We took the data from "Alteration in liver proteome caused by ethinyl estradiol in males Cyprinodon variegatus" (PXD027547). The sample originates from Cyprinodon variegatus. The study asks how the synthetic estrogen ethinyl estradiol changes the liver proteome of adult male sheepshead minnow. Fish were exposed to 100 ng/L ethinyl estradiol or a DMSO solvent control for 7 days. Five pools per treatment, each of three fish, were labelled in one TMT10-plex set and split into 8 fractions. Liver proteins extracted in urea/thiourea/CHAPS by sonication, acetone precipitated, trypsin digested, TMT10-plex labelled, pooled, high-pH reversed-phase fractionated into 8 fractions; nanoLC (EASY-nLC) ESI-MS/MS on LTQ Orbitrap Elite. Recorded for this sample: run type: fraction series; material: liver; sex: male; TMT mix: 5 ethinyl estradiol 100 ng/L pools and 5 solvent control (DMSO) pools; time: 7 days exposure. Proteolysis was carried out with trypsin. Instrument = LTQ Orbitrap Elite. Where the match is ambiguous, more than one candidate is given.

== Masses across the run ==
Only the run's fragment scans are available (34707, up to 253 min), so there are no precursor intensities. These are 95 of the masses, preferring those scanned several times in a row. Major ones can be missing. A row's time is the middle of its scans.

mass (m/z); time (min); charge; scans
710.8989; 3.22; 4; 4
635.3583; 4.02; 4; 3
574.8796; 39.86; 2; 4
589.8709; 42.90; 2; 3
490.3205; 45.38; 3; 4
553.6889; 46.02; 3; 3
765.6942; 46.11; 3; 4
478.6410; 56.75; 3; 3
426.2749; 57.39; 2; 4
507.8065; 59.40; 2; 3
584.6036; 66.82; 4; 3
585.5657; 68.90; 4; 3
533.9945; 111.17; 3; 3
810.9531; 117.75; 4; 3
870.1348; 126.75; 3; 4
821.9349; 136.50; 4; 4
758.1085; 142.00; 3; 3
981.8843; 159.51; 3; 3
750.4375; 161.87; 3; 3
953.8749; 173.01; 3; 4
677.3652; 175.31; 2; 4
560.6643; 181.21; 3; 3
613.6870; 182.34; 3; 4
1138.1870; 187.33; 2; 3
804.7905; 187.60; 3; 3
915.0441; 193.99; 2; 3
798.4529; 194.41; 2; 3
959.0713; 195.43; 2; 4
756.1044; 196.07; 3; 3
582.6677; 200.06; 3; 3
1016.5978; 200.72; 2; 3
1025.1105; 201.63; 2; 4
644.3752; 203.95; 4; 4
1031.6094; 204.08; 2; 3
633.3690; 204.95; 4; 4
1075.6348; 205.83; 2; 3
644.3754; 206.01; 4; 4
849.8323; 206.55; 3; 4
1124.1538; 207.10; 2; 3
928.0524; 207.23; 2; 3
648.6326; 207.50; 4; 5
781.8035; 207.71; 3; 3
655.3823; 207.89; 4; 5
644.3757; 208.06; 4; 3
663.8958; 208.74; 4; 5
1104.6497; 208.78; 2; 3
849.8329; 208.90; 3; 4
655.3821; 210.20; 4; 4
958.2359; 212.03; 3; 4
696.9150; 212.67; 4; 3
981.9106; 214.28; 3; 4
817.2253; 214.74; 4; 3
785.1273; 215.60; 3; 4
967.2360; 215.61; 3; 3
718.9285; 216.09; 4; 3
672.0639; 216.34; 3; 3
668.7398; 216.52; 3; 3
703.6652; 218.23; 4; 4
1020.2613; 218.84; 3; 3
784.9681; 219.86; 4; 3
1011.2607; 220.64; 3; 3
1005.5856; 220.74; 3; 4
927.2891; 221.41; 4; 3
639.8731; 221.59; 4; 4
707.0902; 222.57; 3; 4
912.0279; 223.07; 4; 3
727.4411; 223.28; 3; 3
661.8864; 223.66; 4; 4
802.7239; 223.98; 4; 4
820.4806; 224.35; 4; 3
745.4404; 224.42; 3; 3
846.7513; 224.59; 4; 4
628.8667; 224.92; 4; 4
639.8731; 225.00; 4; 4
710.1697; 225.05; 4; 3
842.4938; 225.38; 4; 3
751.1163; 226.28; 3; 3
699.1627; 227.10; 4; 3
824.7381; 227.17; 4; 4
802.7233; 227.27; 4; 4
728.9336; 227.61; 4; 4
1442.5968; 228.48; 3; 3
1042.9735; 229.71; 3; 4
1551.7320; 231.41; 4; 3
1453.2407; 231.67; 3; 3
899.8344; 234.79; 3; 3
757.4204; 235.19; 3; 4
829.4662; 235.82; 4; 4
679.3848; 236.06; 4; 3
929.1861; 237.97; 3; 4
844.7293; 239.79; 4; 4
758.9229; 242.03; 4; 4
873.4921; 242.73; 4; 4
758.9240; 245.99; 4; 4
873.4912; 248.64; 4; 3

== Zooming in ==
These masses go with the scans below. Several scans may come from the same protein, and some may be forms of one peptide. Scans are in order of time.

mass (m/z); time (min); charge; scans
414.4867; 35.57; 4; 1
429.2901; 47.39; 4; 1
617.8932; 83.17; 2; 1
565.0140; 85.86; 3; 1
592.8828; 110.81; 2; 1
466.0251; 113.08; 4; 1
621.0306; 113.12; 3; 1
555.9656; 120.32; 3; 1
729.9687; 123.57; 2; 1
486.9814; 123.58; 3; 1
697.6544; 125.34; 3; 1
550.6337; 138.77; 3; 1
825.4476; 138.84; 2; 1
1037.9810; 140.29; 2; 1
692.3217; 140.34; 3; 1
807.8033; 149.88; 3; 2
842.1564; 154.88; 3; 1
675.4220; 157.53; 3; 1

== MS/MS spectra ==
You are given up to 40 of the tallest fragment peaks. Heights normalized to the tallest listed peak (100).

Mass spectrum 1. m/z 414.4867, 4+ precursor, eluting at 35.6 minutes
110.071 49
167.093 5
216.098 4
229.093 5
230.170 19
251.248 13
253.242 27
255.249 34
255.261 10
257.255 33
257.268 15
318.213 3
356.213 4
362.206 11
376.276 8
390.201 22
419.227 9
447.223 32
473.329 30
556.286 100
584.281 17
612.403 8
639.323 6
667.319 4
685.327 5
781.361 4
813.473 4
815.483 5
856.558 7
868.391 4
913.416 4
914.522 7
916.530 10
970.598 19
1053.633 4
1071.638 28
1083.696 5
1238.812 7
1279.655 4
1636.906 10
Fragment annotation: [(110.07, "imm. H"), (216.10, "internal TN"), (229.09, "internal NN"), (230.17, "intact tag"), (362.21, "a(1)"), (376.28, "y(1)"), (390.20, "b(1)"), (419.23, "a(2)"), (447.22, "b(2)"), (473.33, "y(2)"), (556.29, "a(3)"), (584.28, "b(3)"), (612.40, "y(3)-NH3"), (667.32, "b(4)-H2O"), (685.33, "b(4)"), (781.36, "b(5)-H2O"), (856.56, "y(5)"), (913.42, "b(6)"), (970.60, "y(6)"), (1053.63, "y(7)-H2O"), (1071.64, "y(7)"), (1279.66, "b(9)")]
Assignment: [TMT6plex]-C[Carbamidomethyl]GHTNNLRPK[TMT6plex], 99%
From: Ubiquitin-ribosomal protein eL40 fusion protein (A0A3Q2E2K4)

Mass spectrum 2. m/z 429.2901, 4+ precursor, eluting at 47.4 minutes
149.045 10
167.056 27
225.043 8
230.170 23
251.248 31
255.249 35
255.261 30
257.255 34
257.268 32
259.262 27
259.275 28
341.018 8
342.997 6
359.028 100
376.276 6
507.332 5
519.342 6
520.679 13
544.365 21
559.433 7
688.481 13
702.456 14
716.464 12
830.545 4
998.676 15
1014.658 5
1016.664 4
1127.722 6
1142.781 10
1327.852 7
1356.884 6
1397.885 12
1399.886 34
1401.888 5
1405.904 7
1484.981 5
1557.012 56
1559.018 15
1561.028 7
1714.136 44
Fragment annotation: [(230.17, "intact tag"), (376.28, "y(1)"), (544.37, "y(3)"), (559.43, "a(1)"), (688.48, "a(2)"), (998.68, "y(5)"), (1127.72, "y(6)"), (1714.14, "prec")]
Assignment: [TMT6plex]-K[TMT6plex]EPK[TMT6plex]PAK[TMT6plex], 90%
From: H15 domain-containing protein (A0A3Q2DWY9)

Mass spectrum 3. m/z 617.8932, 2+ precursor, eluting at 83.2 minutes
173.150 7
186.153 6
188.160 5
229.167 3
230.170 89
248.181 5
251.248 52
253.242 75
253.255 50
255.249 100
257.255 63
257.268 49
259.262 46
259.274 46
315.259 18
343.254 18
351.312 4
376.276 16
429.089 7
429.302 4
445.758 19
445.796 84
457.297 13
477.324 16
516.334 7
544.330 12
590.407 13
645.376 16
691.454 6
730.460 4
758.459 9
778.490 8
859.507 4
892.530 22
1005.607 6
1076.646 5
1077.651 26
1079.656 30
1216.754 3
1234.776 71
Fragment annotation: [(230.17, "intact tag"), (315.26, "a(1)"), (343.25, "b(1)"), (376.28, "y(1)"), (429.30, "a(2)"), (457.30, "b(2)"), (477.32, "y(2)"), (516.33, "a(3)"), (544.33, "b(3)"), (590.41, "y(3)"), (645.38, "b(4)"), (691.45, "y(4)"), (758.46, "b(5)"), (778.49, "y(5)"), (859.51, "b(6)"), (892.53, "y(6)"), (1234.78, "prec")]
Assignment: [TMT6plex]-INSTLTK[TMT6plex], 95%
From: H15 domain-containing protein (A0A3Q2DWY9)

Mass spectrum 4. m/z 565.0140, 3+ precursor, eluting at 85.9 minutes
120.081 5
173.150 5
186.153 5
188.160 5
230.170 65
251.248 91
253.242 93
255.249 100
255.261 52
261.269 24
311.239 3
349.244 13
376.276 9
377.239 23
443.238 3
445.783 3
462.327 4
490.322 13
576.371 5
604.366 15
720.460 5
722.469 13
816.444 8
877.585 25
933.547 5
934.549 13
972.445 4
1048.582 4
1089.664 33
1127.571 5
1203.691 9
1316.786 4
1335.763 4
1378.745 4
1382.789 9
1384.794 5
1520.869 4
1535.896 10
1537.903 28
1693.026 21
Fragment annotation: [(120.08, "imm. F"), (230.17, "intact tag"), (349.24, "a(1)"), (376.28, "y(1)"), (377.24, "b(1)"), (462.33, "a(2)"), (490.32, "b(2)"), (576.37, "a(3)"), (604.37, "b(3)"), (816.44, "b(5)"), (877.59, "y(4)"), (1089.66, "y(6)"), (1203.69, "y(7)"), (1316.79, "y(8)"), (1693.03, "prec")]
Assignment: [TMT6plex]-FLNPDGSK[TMT6plex]K[TMT6plex], 99%
From: Cytochrome P450 family 8 subfamily B member 1, tandem duplicate 2 (A0A3Q2ECB1)

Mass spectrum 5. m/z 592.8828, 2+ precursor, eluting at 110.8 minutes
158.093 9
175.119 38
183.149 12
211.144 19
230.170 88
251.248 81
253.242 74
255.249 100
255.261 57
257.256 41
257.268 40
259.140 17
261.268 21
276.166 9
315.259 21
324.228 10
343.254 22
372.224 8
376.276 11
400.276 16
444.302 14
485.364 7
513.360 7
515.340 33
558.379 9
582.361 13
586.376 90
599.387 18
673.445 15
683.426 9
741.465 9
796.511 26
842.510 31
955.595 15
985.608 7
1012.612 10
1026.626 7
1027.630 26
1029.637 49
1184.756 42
Fragment annotation: [(158.09, "y(1)-NH3"), (175.12, "y(1)"), (230.17, "intact tag"), (259.14, "y(2)-NH3"), (276.17, "y(2)"), (315.26, "a(1)"), (324.23, "internal PLL"), (343.25, "b(1)"), (372.22, "y(3)-NH3"), (444.30, "b(2)"), (515.34, "b(3)"), (558.38, "a(4)"), (582.36, "y(5)-NH3"), (586.38, "b(4)"), (599.39, "y(5)"), (683.43, "b(5)"), (741.47, "y(7)"), (796.51, "b(6)"), (842.51, "y(8)"), (1184.76, "prec")]
Assignment: [TMT6plex]-LTAAPLLTR, 99%
From: Cytochrome P450 family 8 subfamily B member 1, tandem duplicate 2 (A0A3Q2ECB1)

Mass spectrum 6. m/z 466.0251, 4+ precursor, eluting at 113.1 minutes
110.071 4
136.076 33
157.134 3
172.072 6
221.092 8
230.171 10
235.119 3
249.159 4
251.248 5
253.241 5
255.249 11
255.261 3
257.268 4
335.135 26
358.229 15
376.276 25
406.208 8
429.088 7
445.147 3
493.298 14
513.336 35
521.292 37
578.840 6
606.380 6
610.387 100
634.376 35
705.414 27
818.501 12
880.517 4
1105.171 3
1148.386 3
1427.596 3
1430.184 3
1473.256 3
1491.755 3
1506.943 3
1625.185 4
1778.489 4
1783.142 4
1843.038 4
Fragment annotation: [(110.07, "imm. H"), (136.08, "imm. Y"), (172.07, "internal GN"), (221.09, "internal GY"), (230.17, "intact tag"), (235.12, "internal PH"), (335.14, "internal YGN"), (358.23, "b(2)"), (376.28, "y(1)"), (493.30, "a(3)"), (513.34, "y(2)"), (521.29, "b(3)"), (578.84, "y(8)(2+)"), (606.38, "a(4)"), (610.39, "y(3)"), (634.38, "b(4)"), (705.41, "b(5)"), (818.50, "b(6)"), (880.52, "y(6)")]
Assignment: [TMT6plex]-AGYLALYGNVPHK[TMT6plex], 99%
From: Cytochrome P450 family 8 subfamily B member 1, tandem duplicate 2 (A0A3Q2ECB1)

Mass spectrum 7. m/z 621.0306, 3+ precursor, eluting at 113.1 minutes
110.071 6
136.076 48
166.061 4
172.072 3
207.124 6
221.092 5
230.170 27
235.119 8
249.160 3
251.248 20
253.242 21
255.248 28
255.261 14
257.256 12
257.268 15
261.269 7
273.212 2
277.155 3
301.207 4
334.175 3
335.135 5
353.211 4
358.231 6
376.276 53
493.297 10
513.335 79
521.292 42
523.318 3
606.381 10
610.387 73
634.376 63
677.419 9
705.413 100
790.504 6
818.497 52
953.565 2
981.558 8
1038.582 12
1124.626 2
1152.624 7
Same neutral mass as scan 6, at another charge and at about the same time. Recurring here: scan 6's b(2), b(3), b(4), b(5), b(6), y(1), y(2) and y(3).
Fragment annotation: [(110.07, "imm. H"), (136.08, "imm. Y"), (172.07, "internal GN"), (207.12, "internal PH-CO"), (221.09, "internal GY"), (230.17, "intact tag"), (235.12, "internal PH"), (249.16, "internal YL-CO"), (273.21, "a(1)"), (277.16, "internal YL"), (301.21, "b(1)"), (334.18, "internal GYL"), (335.14, "internal YGN"), (358.23, "b(2)"), (376.28, "y(1)"), (493.30, "a(3)"), (513.34, "y(2)"), (521.29, "b(3)"), (606.38, "a(4)"), (610.39, "y(3)"), (634.38, "b(4)"), (677.42, "a(5)"), (705.41, "b(5)"), (790.50, "a(6)"), (818.50, "b(6)"), (953.57, "a(7)"), (981.56, "b(7)"), (1038.58, "b(8)"), (1124.63, "a(9)"), (1152.62, "b(9)")]
Assignment: [TMT6plex]-AGYLALYGNVPHK[TMT6plex], 99%
From: Cytochrome P450 family 8 subfamily B member 1, tandem duplicate 2 (A0A3Q2ECB1)

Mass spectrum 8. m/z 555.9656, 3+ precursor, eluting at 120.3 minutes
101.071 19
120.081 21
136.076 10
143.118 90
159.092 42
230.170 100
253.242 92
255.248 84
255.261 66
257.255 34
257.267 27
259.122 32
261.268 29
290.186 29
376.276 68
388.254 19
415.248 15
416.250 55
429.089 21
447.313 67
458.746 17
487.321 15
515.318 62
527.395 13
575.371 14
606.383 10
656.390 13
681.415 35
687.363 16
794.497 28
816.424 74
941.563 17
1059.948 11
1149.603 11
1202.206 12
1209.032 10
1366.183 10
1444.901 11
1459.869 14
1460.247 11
Fragment annotation: [(101.07, "imm. Q"), (159.09, "imm. W"), (230.17, "intact tag"), (376.28, "y(1)"), (388.25, "a(1)"), (416.25, "b(1)"), (447.31, "y(2)"), (487.32, "a(2)"), (515.32, "b(2)"), (575.37, "y(3)"), (816.42, "b(4)")]
Assignment: [TMT6plex]-WVWDM[Oxidation]QQAK[TMT6plex], 99%
From: Cytochrome P450 family 8 subfamily B member 1, tandem duplicate 2 (A0A3Q2ECB1)

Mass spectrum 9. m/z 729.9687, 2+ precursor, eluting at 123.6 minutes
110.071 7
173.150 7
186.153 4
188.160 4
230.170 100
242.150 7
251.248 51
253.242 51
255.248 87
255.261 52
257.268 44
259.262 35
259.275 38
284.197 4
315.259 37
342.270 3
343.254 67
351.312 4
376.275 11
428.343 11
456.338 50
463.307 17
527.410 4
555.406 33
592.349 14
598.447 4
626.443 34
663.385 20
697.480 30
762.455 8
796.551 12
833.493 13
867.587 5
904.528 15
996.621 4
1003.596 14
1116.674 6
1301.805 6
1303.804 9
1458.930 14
Fragment annotation: [(230.17, "intact tag"), (242.15, "internal VAA"), (284.20, "internal IVA"), (315.26, "a(1)"), (343.25, "b(1)"), (376.28, "y(1)"), (428.34, "a(2)"), (456.34, "b(2)"), (463.31, "y(2)"), (527.41, "a(3)"), (555.41, "b(3)"), (592.35, "y(3)"), (598.45, "a(4)"), (626.44, "b(4)"), (663.39, "y(4)"), (697.48, "b(5)"), (762.46, "y(5)"), (796.55, "b(6)"), (833.49, "y(6)"), (867.59, "b(7)"), (904.53, "y(7)"), (996.62, "b(8)"), (1003.60, "y(8)"), (1116.67, "y(9)"), (1458.93, "prec")]
Assignment: [TMT6plex]-LIVAAVAESK[TMT6plex], 99%
From: H15 domain-containing protein (A0A3Q2DWY9)

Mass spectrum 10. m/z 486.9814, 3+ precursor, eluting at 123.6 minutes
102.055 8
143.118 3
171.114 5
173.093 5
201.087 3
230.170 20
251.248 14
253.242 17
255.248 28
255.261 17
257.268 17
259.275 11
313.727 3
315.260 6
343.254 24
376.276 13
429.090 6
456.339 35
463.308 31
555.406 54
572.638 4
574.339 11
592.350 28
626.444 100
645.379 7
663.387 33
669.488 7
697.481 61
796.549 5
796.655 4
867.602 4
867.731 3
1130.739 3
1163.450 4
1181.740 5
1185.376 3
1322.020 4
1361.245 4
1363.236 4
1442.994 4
The same neutral mass as scan 9, at another charge and at about the same time. Shared peaks include that scan's b(3), b(4), b(5), b(6), y(1), y(2), y(3) and y(4).
Fragment annotation: [(102.06, "imm. E"), (143.12, "internal VA-CO"), (171.11, "internal VA"), (173.09, "internal AE-CO"), (201.09, "internal AE"), (230.17, "intact tag"), (315.26, "a(1)"), (343.25, "b(1)"), (376.28, "y(1)"), (456.34, "b(2)"), (463.31, "y(2)"), (555.41, "b(3)"), (574.34, "y(3)-H2O"), (592.35, "y(3)"), (626.44, "b(4)"), (645.38, "y(4)-H2O"), (663.39, "y(4)"), (669.49, "a(5)"), (697.48, "b(5)"), (796.55, "b(6)")]
Assignment: [TMT6plex]-LIVAAVAESK[TMT6plex], 99%
From: H15 domain-containing protein (A0A3Q2DWY9)

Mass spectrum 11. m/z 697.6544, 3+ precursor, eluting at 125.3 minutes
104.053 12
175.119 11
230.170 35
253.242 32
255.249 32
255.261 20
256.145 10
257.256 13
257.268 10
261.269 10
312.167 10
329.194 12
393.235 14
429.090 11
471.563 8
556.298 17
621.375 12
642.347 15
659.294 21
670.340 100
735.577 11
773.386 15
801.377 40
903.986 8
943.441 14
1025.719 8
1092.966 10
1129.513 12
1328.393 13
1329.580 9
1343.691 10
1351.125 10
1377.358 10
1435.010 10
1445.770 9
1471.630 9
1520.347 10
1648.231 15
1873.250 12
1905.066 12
Fragment annotation: [(104.05, "imm. M"), (175.12, "y(1)"), (230.17, "intact tag"), (312.17, "y(3)-NH3"), (329.19, "y(3)"), (393.24, "b(1)"), (556.30, "b(2)"), (642.35, "a(3)"), (659.29, "y(6)-CH4SO"), (670.34, "b(3)"), (773.39, "a(4)"), (801.38, "b(4)"), (943.44, "y(10)-CH4SO")]
Assignment: [TMT6plex]-YYNMPWGAGVSM[Oxidation]C[Carbamidomethyl]PGR, 90%
From: Cytochrome P450 family 8 subfamily B member 1, tandem duplicate 2 (A0A3Q2ECB1)

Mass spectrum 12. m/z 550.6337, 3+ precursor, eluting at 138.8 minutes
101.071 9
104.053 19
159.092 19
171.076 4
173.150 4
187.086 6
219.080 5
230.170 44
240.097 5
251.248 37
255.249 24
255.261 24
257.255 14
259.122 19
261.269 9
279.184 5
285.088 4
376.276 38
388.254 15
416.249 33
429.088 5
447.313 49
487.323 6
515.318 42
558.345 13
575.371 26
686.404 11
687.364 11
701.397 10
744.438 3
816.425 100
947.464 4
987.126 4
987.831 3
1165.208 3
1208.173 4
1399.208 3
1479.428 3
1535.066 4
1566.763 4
Compared with scan 8, the neutral mass is about 16.00 Da lighter. Recurring here: that scan's b(1), b(2), b(4), y(1), y(2) and y(3).
Fragment annotation: [(101.07, "imm. Q"), (104.05, "imm. M"), (159.09, "imm. W"), (230.17, "intact tag"), (376.28, "y(1)"), (388.25, "a(1)"), (416.25, "b(1)"), (447.31, "y(2)"), (487.32, "a(2)"), (515.32, "b(2)"), (558.35, "y(3)-NH3"), (575.37, "y(3)"), (686.40, "y(4)-NH3"), (701.40, "b(3)"), (816.43, "b(4)"), (947.46, "b(5)")]
Assignment: [TMT6plex]-WVWDMQQAK[TMT6plex], 99%
From: Cytochrome P450 family 8 subfamily B member 1, tandem duplicate 2 (A0A3Q2ECB1)

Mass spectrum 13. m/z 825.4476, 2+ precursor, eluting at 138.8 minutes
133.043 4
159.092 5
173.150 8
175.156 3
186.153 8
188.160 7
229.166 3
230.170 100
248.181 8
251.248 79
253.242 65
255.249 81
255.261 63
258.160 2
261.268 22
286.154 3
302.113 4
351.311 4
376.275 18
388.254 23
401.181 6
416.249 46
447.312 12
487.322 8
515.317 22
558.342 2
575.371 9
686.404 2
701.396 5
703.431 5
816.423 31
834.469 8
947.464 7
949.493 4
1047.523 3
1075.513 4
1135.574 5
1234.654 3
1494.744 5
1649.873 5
Same neutral mass as scan 12, at another charge and at about the same time. Shared peaks include that scan's b(1), b(2), b(3), b(4), b(5), y(1), y(2) and y(3).
Fragment annotation: [(159.09, "imm. W"), (230.17, "intact tag"), (376.28, "y(1)"), (388.25, "a(1)"), (401.18, "internal VWD"), (416.25, "b(1)"), (447.31, "y(2)"), (487.32, "a(2)"), (515.32, "b(2)"), (558.34, "y(3)-NH3"), (575.37, "y(3)"), (686.40, "y(4)-NH3"), (701.40, "b(3)"), (703.43, "y(4)"), (816.42, "b(4)"), (834.47, "y(5)"), (947.46, "b(5)"), (949.49, "y(6)"), (1047.52, "a(6)"), (1075.51, "b(6)"), (1135.57, "y(7)"), (1234.65, "y(8)")]
Assignment: [TMT6plex]-WVWDMQQAK[TMT6plex], 99%
From: Cytochrome P450 family 8 subfamily B member 1, tandem duplicate 2 (A0A3Q2ECB1)

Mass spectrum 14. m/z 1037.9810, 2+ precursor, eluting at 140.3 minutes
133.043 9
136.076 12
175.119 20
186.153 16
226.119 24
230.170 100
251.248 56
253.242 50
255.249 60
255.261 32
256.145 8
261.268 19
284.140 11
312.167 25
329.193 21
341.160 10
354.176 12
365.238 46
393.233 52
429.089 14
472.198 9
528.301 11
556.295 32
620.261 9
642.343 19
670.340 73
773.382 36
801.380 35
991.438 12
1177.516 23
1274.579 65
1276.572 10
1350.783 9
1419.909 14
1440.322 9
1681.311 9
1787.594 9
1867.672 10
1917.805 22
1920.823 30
Relative to scan 11, this peptide measures about 15.99 Da lighter. The peaks in common include that scan's b(1), b(2), b(3), b(4), y(1) and y(3).
Fragment annotation: [(133.04, "imm. C(cam)"), (136.08, "imm. Y"), (175.12, "y(1)"), (230.17, "intact tag"), (256.15, "internal PW-CO"), (284.14, "internal PW"), (312.17, "y(3)-NH3"), (329.19, "y(3)"), (341.16, "internal PWG"), (365.24, "a(1)"), (393.23, "b(1)"), (472.20, "y(4)-NH3"), (528.30, "a(2)"), (556.30, "b(2)"), (620.26, "y(5)"), (642.34, "a(3)"), (670.34, "b(3)"), (773.38, "a(4)"), (801.38, "b(4)"), (991.44, "y(10)"), (1177.52, "y(11)"), (1274.58, "y(12)")]
Assignment: [TMT6plex]-YYNMPWGAGVSMC[Carbamidomethyl]PGR, 99%
From: Cytochrome P450 family 8 subfamily B member 1, tandem duplicate 2 (A0A3Q2ECB1)

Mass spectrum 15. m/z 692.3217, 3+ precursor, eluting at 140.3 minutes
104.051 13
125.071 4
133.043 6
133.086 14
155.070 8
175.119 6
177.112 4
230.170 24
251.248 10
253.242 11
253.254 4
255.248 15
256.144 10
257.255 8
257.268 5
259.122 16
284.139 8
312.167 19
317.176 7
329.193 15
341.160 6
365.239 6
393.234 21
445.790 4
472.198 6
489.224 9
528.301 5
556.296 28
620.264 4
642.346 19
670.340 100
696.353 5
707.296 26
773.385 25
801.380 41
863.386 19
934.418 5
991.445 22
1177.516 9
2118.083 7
Same neutral mass as scan 14, at another charge and at about the same time. Shared peaks include scan 14's b(2), b(3), b(4), y(1), y(3), y(5), y(10) and y(11).
Fragment annotation: [(104.05, "imm. M"), (133.04, "imm. C(cam)"), (175.12, "y(1)"), (230.17, "intact tag"), (256.14, "internal PW-CO"), (284.14, "internal PW"), (312.17, "y(3)-NH3"), (329.19, "y(3)"), (341.16, "internal PWG"), (365.24, "a(1)"), (393.23, "b(1)"), (472.20, "y(4)-NH3"), (489.22, "y(4)"), (528.30, "a(2)"), (556.30, "b(2)"), (620.26, "y(5)"), (642.35, "a(3)"), (670.34, "b(3)"), (707.30, "y(6)"), (773.39, "a(4)"), (801.38, "b(4)"), (863.39, "y(8)"), (934.42, "y(9)"), (991.45, "y(10)"), (1177.52, "y(11)")]
Assignment: [TMT6plex]-YYNMPWGAGVSMC[Carbamidomethyl]PGR, 99%
From: Cytochrome P450 family 8 subfamily B member 1, tandem duplicate 2 (A0A3Q2ECB1)

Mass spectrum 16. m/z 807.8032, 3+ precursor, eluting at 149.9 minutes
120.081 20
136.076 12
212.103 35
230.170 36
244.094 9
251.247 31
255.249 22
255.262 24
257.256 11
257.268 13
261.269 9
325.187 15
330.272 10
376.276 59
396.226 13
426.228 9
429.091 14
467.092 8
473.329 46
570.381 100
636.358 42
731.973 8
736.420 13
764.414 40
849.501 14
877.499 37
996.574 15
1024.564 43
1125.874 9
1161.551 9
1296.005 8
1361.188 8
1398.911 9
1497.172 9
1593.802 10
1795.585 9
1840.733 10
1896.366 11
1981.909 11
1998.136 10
Fragment annotation: [(120.08, "imm. F"), (136.08, "imm. Y"), (212.10, "internal PN"), (230.17, "intact tag"), (244.09, "internal DQ"), (325.19, "internal PNL"), (330.27, "a(1)"), (376.28, "y(1)"), (396.23, "internal PNLA"), (473.33, "y(2)"), (570.38, "y(3)"), (636.36, "b(3)"), (736.42, "a(4)"), (764.41, "b(4)"), (849.50, "a(5)"), (877.50, "b(5)"), (996.57, "a(6)"), (1024.56, "b(6)")]
Assignment: K[TMT6plex]YDQLFPNLAYGVLPPK[TMT6plex], 85%; or none of these, 15%
From: Cytochrome P450 family 8 subfamily B member 1, tandem duplicate 2 (A0A3Q2ECB1)

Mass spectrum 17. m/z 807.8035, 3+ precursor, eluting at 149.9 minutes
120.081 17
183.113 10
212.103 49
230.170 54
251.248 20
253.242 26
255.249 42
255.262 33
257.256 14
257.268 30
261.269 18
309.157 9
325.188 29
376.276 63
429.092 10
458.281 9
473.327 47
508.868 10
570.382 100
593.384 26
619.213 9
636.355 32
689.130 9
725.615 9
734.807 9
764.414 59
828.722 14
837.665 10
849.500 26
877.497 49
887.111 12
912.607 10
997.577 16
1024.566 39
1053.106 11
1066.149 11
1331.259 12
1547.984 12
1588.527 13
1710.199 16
Same precursor as scan 16 and at about the same time. Recurring here: that scan's b(3), b(4), b(5), b(6), y(1), y(2) and y(3).
Fragment annotation: [(120.08, "imm. F"), (212.10, "internal PN"), (230.17, "intact tag"), (325.19, "internal PNL"), (376.28, "y(1)"), (473.33, "y(2)"), (570.38, "y(3)"), (636.36, "b(3)"), (764.41, "b(4)"), (849.50, "a(5)"), (877.50, "b(5)"), (1024.57, "b(6)")]
Assignment: K[TMT6plex]YDQLFPNLAYGVLPPK[TMT6plex], 85%; or none of these, 15%
From: Cytochrome P450 family 8 subfamily B member 1, tandem duplicate 2 (A0A3Q2ECB1)

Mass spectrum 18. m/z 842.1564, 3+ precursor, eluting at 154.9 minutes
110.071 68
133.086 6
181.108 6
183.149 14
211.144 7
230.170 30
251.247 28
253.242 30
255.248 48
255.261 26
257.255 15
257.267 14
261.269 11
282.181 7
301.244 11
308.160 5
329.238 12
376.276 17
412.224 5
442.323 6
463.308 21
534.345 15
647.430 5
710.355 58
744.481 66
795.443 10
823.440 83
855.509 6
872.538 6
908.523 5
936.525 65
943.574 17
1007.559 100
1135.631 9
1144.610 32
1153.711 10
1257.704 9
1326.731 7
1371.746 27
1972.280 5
Fragment annotation: [(110.07, "imm. H"), (183.15, "internal PI-CO"), (211.14, "internal PI"), (230.17, "intact tag"), (282.18, "internal PIA"), (376.28, "y(1)"), (463.31, "y(2)"), (534.35, "y(3)"), (647.43, "y(4)"), (710.36, "b(4)"), (744.48, "y(5)"), (795.44, "a(5)"), (823.44, "b(5)"), (855.51, "y(6)-NH3"), (872.54, "y(6)"), (908.52, "a(6)"), (936.53, "b(6)"), (943.57, "y(7)"), (1007.56, "b(7)"), (1144.61, "b(8)"), (1153.71, "y(9)"), (1257.70, "b(9)"), (1371.75, "b(10)")]
Assignment: [TMT6plex]-SYTELIAHLNPIAQPLASK[TMT6plex], 99%
From: H/ACA ribonucleoprotein complex subunit 2 (A0A3Q2DRT6)

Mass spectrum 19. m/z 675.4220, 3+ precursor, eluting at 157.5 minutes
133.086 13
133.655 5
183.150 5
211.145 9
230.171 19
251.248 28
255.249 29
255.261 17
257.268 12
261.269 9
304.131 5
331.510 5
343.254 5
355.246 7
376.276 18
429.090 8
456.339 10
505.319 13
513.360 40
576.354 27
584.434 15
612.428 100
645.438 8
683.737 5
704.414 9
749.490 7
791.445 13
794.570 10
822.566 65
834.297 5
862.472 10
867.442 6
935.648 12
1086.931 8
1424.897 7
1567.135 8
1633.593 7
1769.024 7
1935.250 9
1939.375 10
Fragment annotation: [(183.15, "internal PI-CO"), (211.15, "internal PI"), (230.17, "intact tag"), (343.25, "b(1)"), (376.28, "y(1)"), (456.34, "b(2)"), (505.32, "y(2)"), (513.36, "b(3)"), (576.35, "y(3)"), (584.43, "a(4)"), (612.43, "b(4)"), (704.41, "y(4)"), (791.45, "y(5)"), (794.57, "a(6)"), (822.57, "b(6)"), (935.65, "b(7)")]
Assignment: [TMT6plex]-LLGVPIIVQASQAEK[TMT6plex], 99%
From: RNA-binding protein 39 (A0A3Q2D4H7)

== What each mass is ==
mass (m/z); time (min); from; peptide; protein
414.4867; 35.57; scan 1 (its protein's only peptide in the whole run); [TMT6plex]-C[Carbamidomethyl]GHTNNLRPK[TMT6plex]; Ubiquitin-ribosomal protein eL40 fusion protein (A0A3Q2E2K4) (rests on one peptide)
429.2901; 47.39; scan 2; [TMT6plex]-K[TMT6plex]EPK[TMT6plex]PAK[TMT6plex]; H15 domain-containing protein (A0A3Q2DWY9)
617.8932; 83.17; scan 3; [TMT6plex]-INSTLTK[TMT6plex]; H15 domain-containing protein (A0A3Q2DWY9)
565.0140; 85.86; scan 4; [TMT6plex]-FLNPDGSK[TMT6plex]K[TMT6plex]; Cytochrome P450 family 8 subfamily B member 1, tandem duplicate 2 (A0A3Q2ECB1)
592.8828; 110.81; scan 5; [TMT6plex]-LTAAPLLTR; Cytochrome P450 family 8 subfamily B member 1, tandem duplicate 2 (A0A3Q2ECB1)
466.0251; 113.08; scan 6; [TMT6plex]-AGYLALYGNVPHK[TMT6plex]; Cytochrome P450 family 8 subfamily B member 1, tandem duplicate 2 (A0A3Q2ECB1)
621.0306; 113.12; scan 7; [TMT6plex]-AGYLALYGNVPHK[TMT6plex]; Cytochrome P450 family 8 subfamily B member 1, tandem duplicate 2 (A0A3Q2ECB1)
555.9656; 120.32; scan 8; [TMT6plex]-WVWDM[Oxidation]QQAK[TMT6plex]; Cytochrome P450 family 8 subfamily B member 1, tandem duplicate 2 (A0A3Q2ECB1)
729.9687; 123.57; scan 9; [TMT6plex]-LIVAAVAESK[TMT6plex]; H15 domain-containing protein (A0A3Q2DWY9)
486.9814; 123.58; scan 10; [TMT6plex]-LIVAAVAESK[TMT6plex]; H15 domain-containing protein (A0A3Q2DWY9)
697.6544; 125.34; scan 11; [TMT6plex]-YYNMPWGAGVSM[Oxidation]C[Carbamidomethyl]PGR; Cytochrome P450 family 8 subfamily B member 1, tandem duplicate 2 (A0A3Q2ECB1)
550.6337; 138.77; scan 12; [TMT6plex]-WVWDMQQAK[TMT6plex]; Cytochrome P450 family 8 subfamily B member 1, tandem duplicate 2 (A0A3Q2ECB1)
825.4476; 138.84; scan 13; [TMT6plex]-WVWDMQQAK[TMT6plex]; Cytochrome P450 family 8 subfamily B member 1, tandem duplicate 2 (A0A3Q2ECB1)
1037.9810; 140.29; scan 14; [TMT6plex]-YYNMPWGAGVSMC[Carbamidomethyl]PGR; Cytochrome P450 family 8 subfamily B member 1, tandem duplicate 2 (A0A3Q2ECB1)
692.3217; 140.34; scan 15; [TMT6plex]-YYNMPWGAGVSMC[Carbamidomethyl]PGR; Cytochrome P450 family 8 subfamily B member 1, tandem duplicate 2 (A0A3Q2ECB1)
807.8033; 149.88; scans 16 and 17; K[TMT6plex]YDQLFPNLAYGVLPPK[TMT6plex]; Cytochrome P450 family 8 subfamily B member 1, tandem duplicate 2 (A0A3Q2ECB1)
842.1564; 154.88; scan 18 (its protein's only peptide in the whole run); [TMT6plex]-SYTELIAHLNPIAQPLASK[TMT6plex]; H/ACA ribonucleoprotein complex subunit 2 (A0A3Q2DRT6) (rests on one peptide)
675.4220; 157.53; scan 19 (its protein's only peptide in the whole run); [TMT6plex]-LLGVPIIVQASQAEK[TMT6plex]; RNA-binding protein 39 (A0A3Q2D4H7) (rests on one peptide)

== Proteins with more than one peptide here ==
- Scans 2, 3, 9 and 10: 3 peptides of H15 domain-containing protein (A0A3Q2DWY9). These scans cover residues 35-44, 72-78 and 102-108 of its 200 residues.
- Scans 4, 5, 6, 7, 8, 11, 12, 13, 14, 15, 16 and 17: 6 peptides of Cytochrome P450 family 8 subfamily B member 1, tandem duplicate 2 (A0A3Q2ECB1). These scans cover residues 189-201, 226-242, 272-280, 371-379, 429-437 and 449-464 of its 520 residues.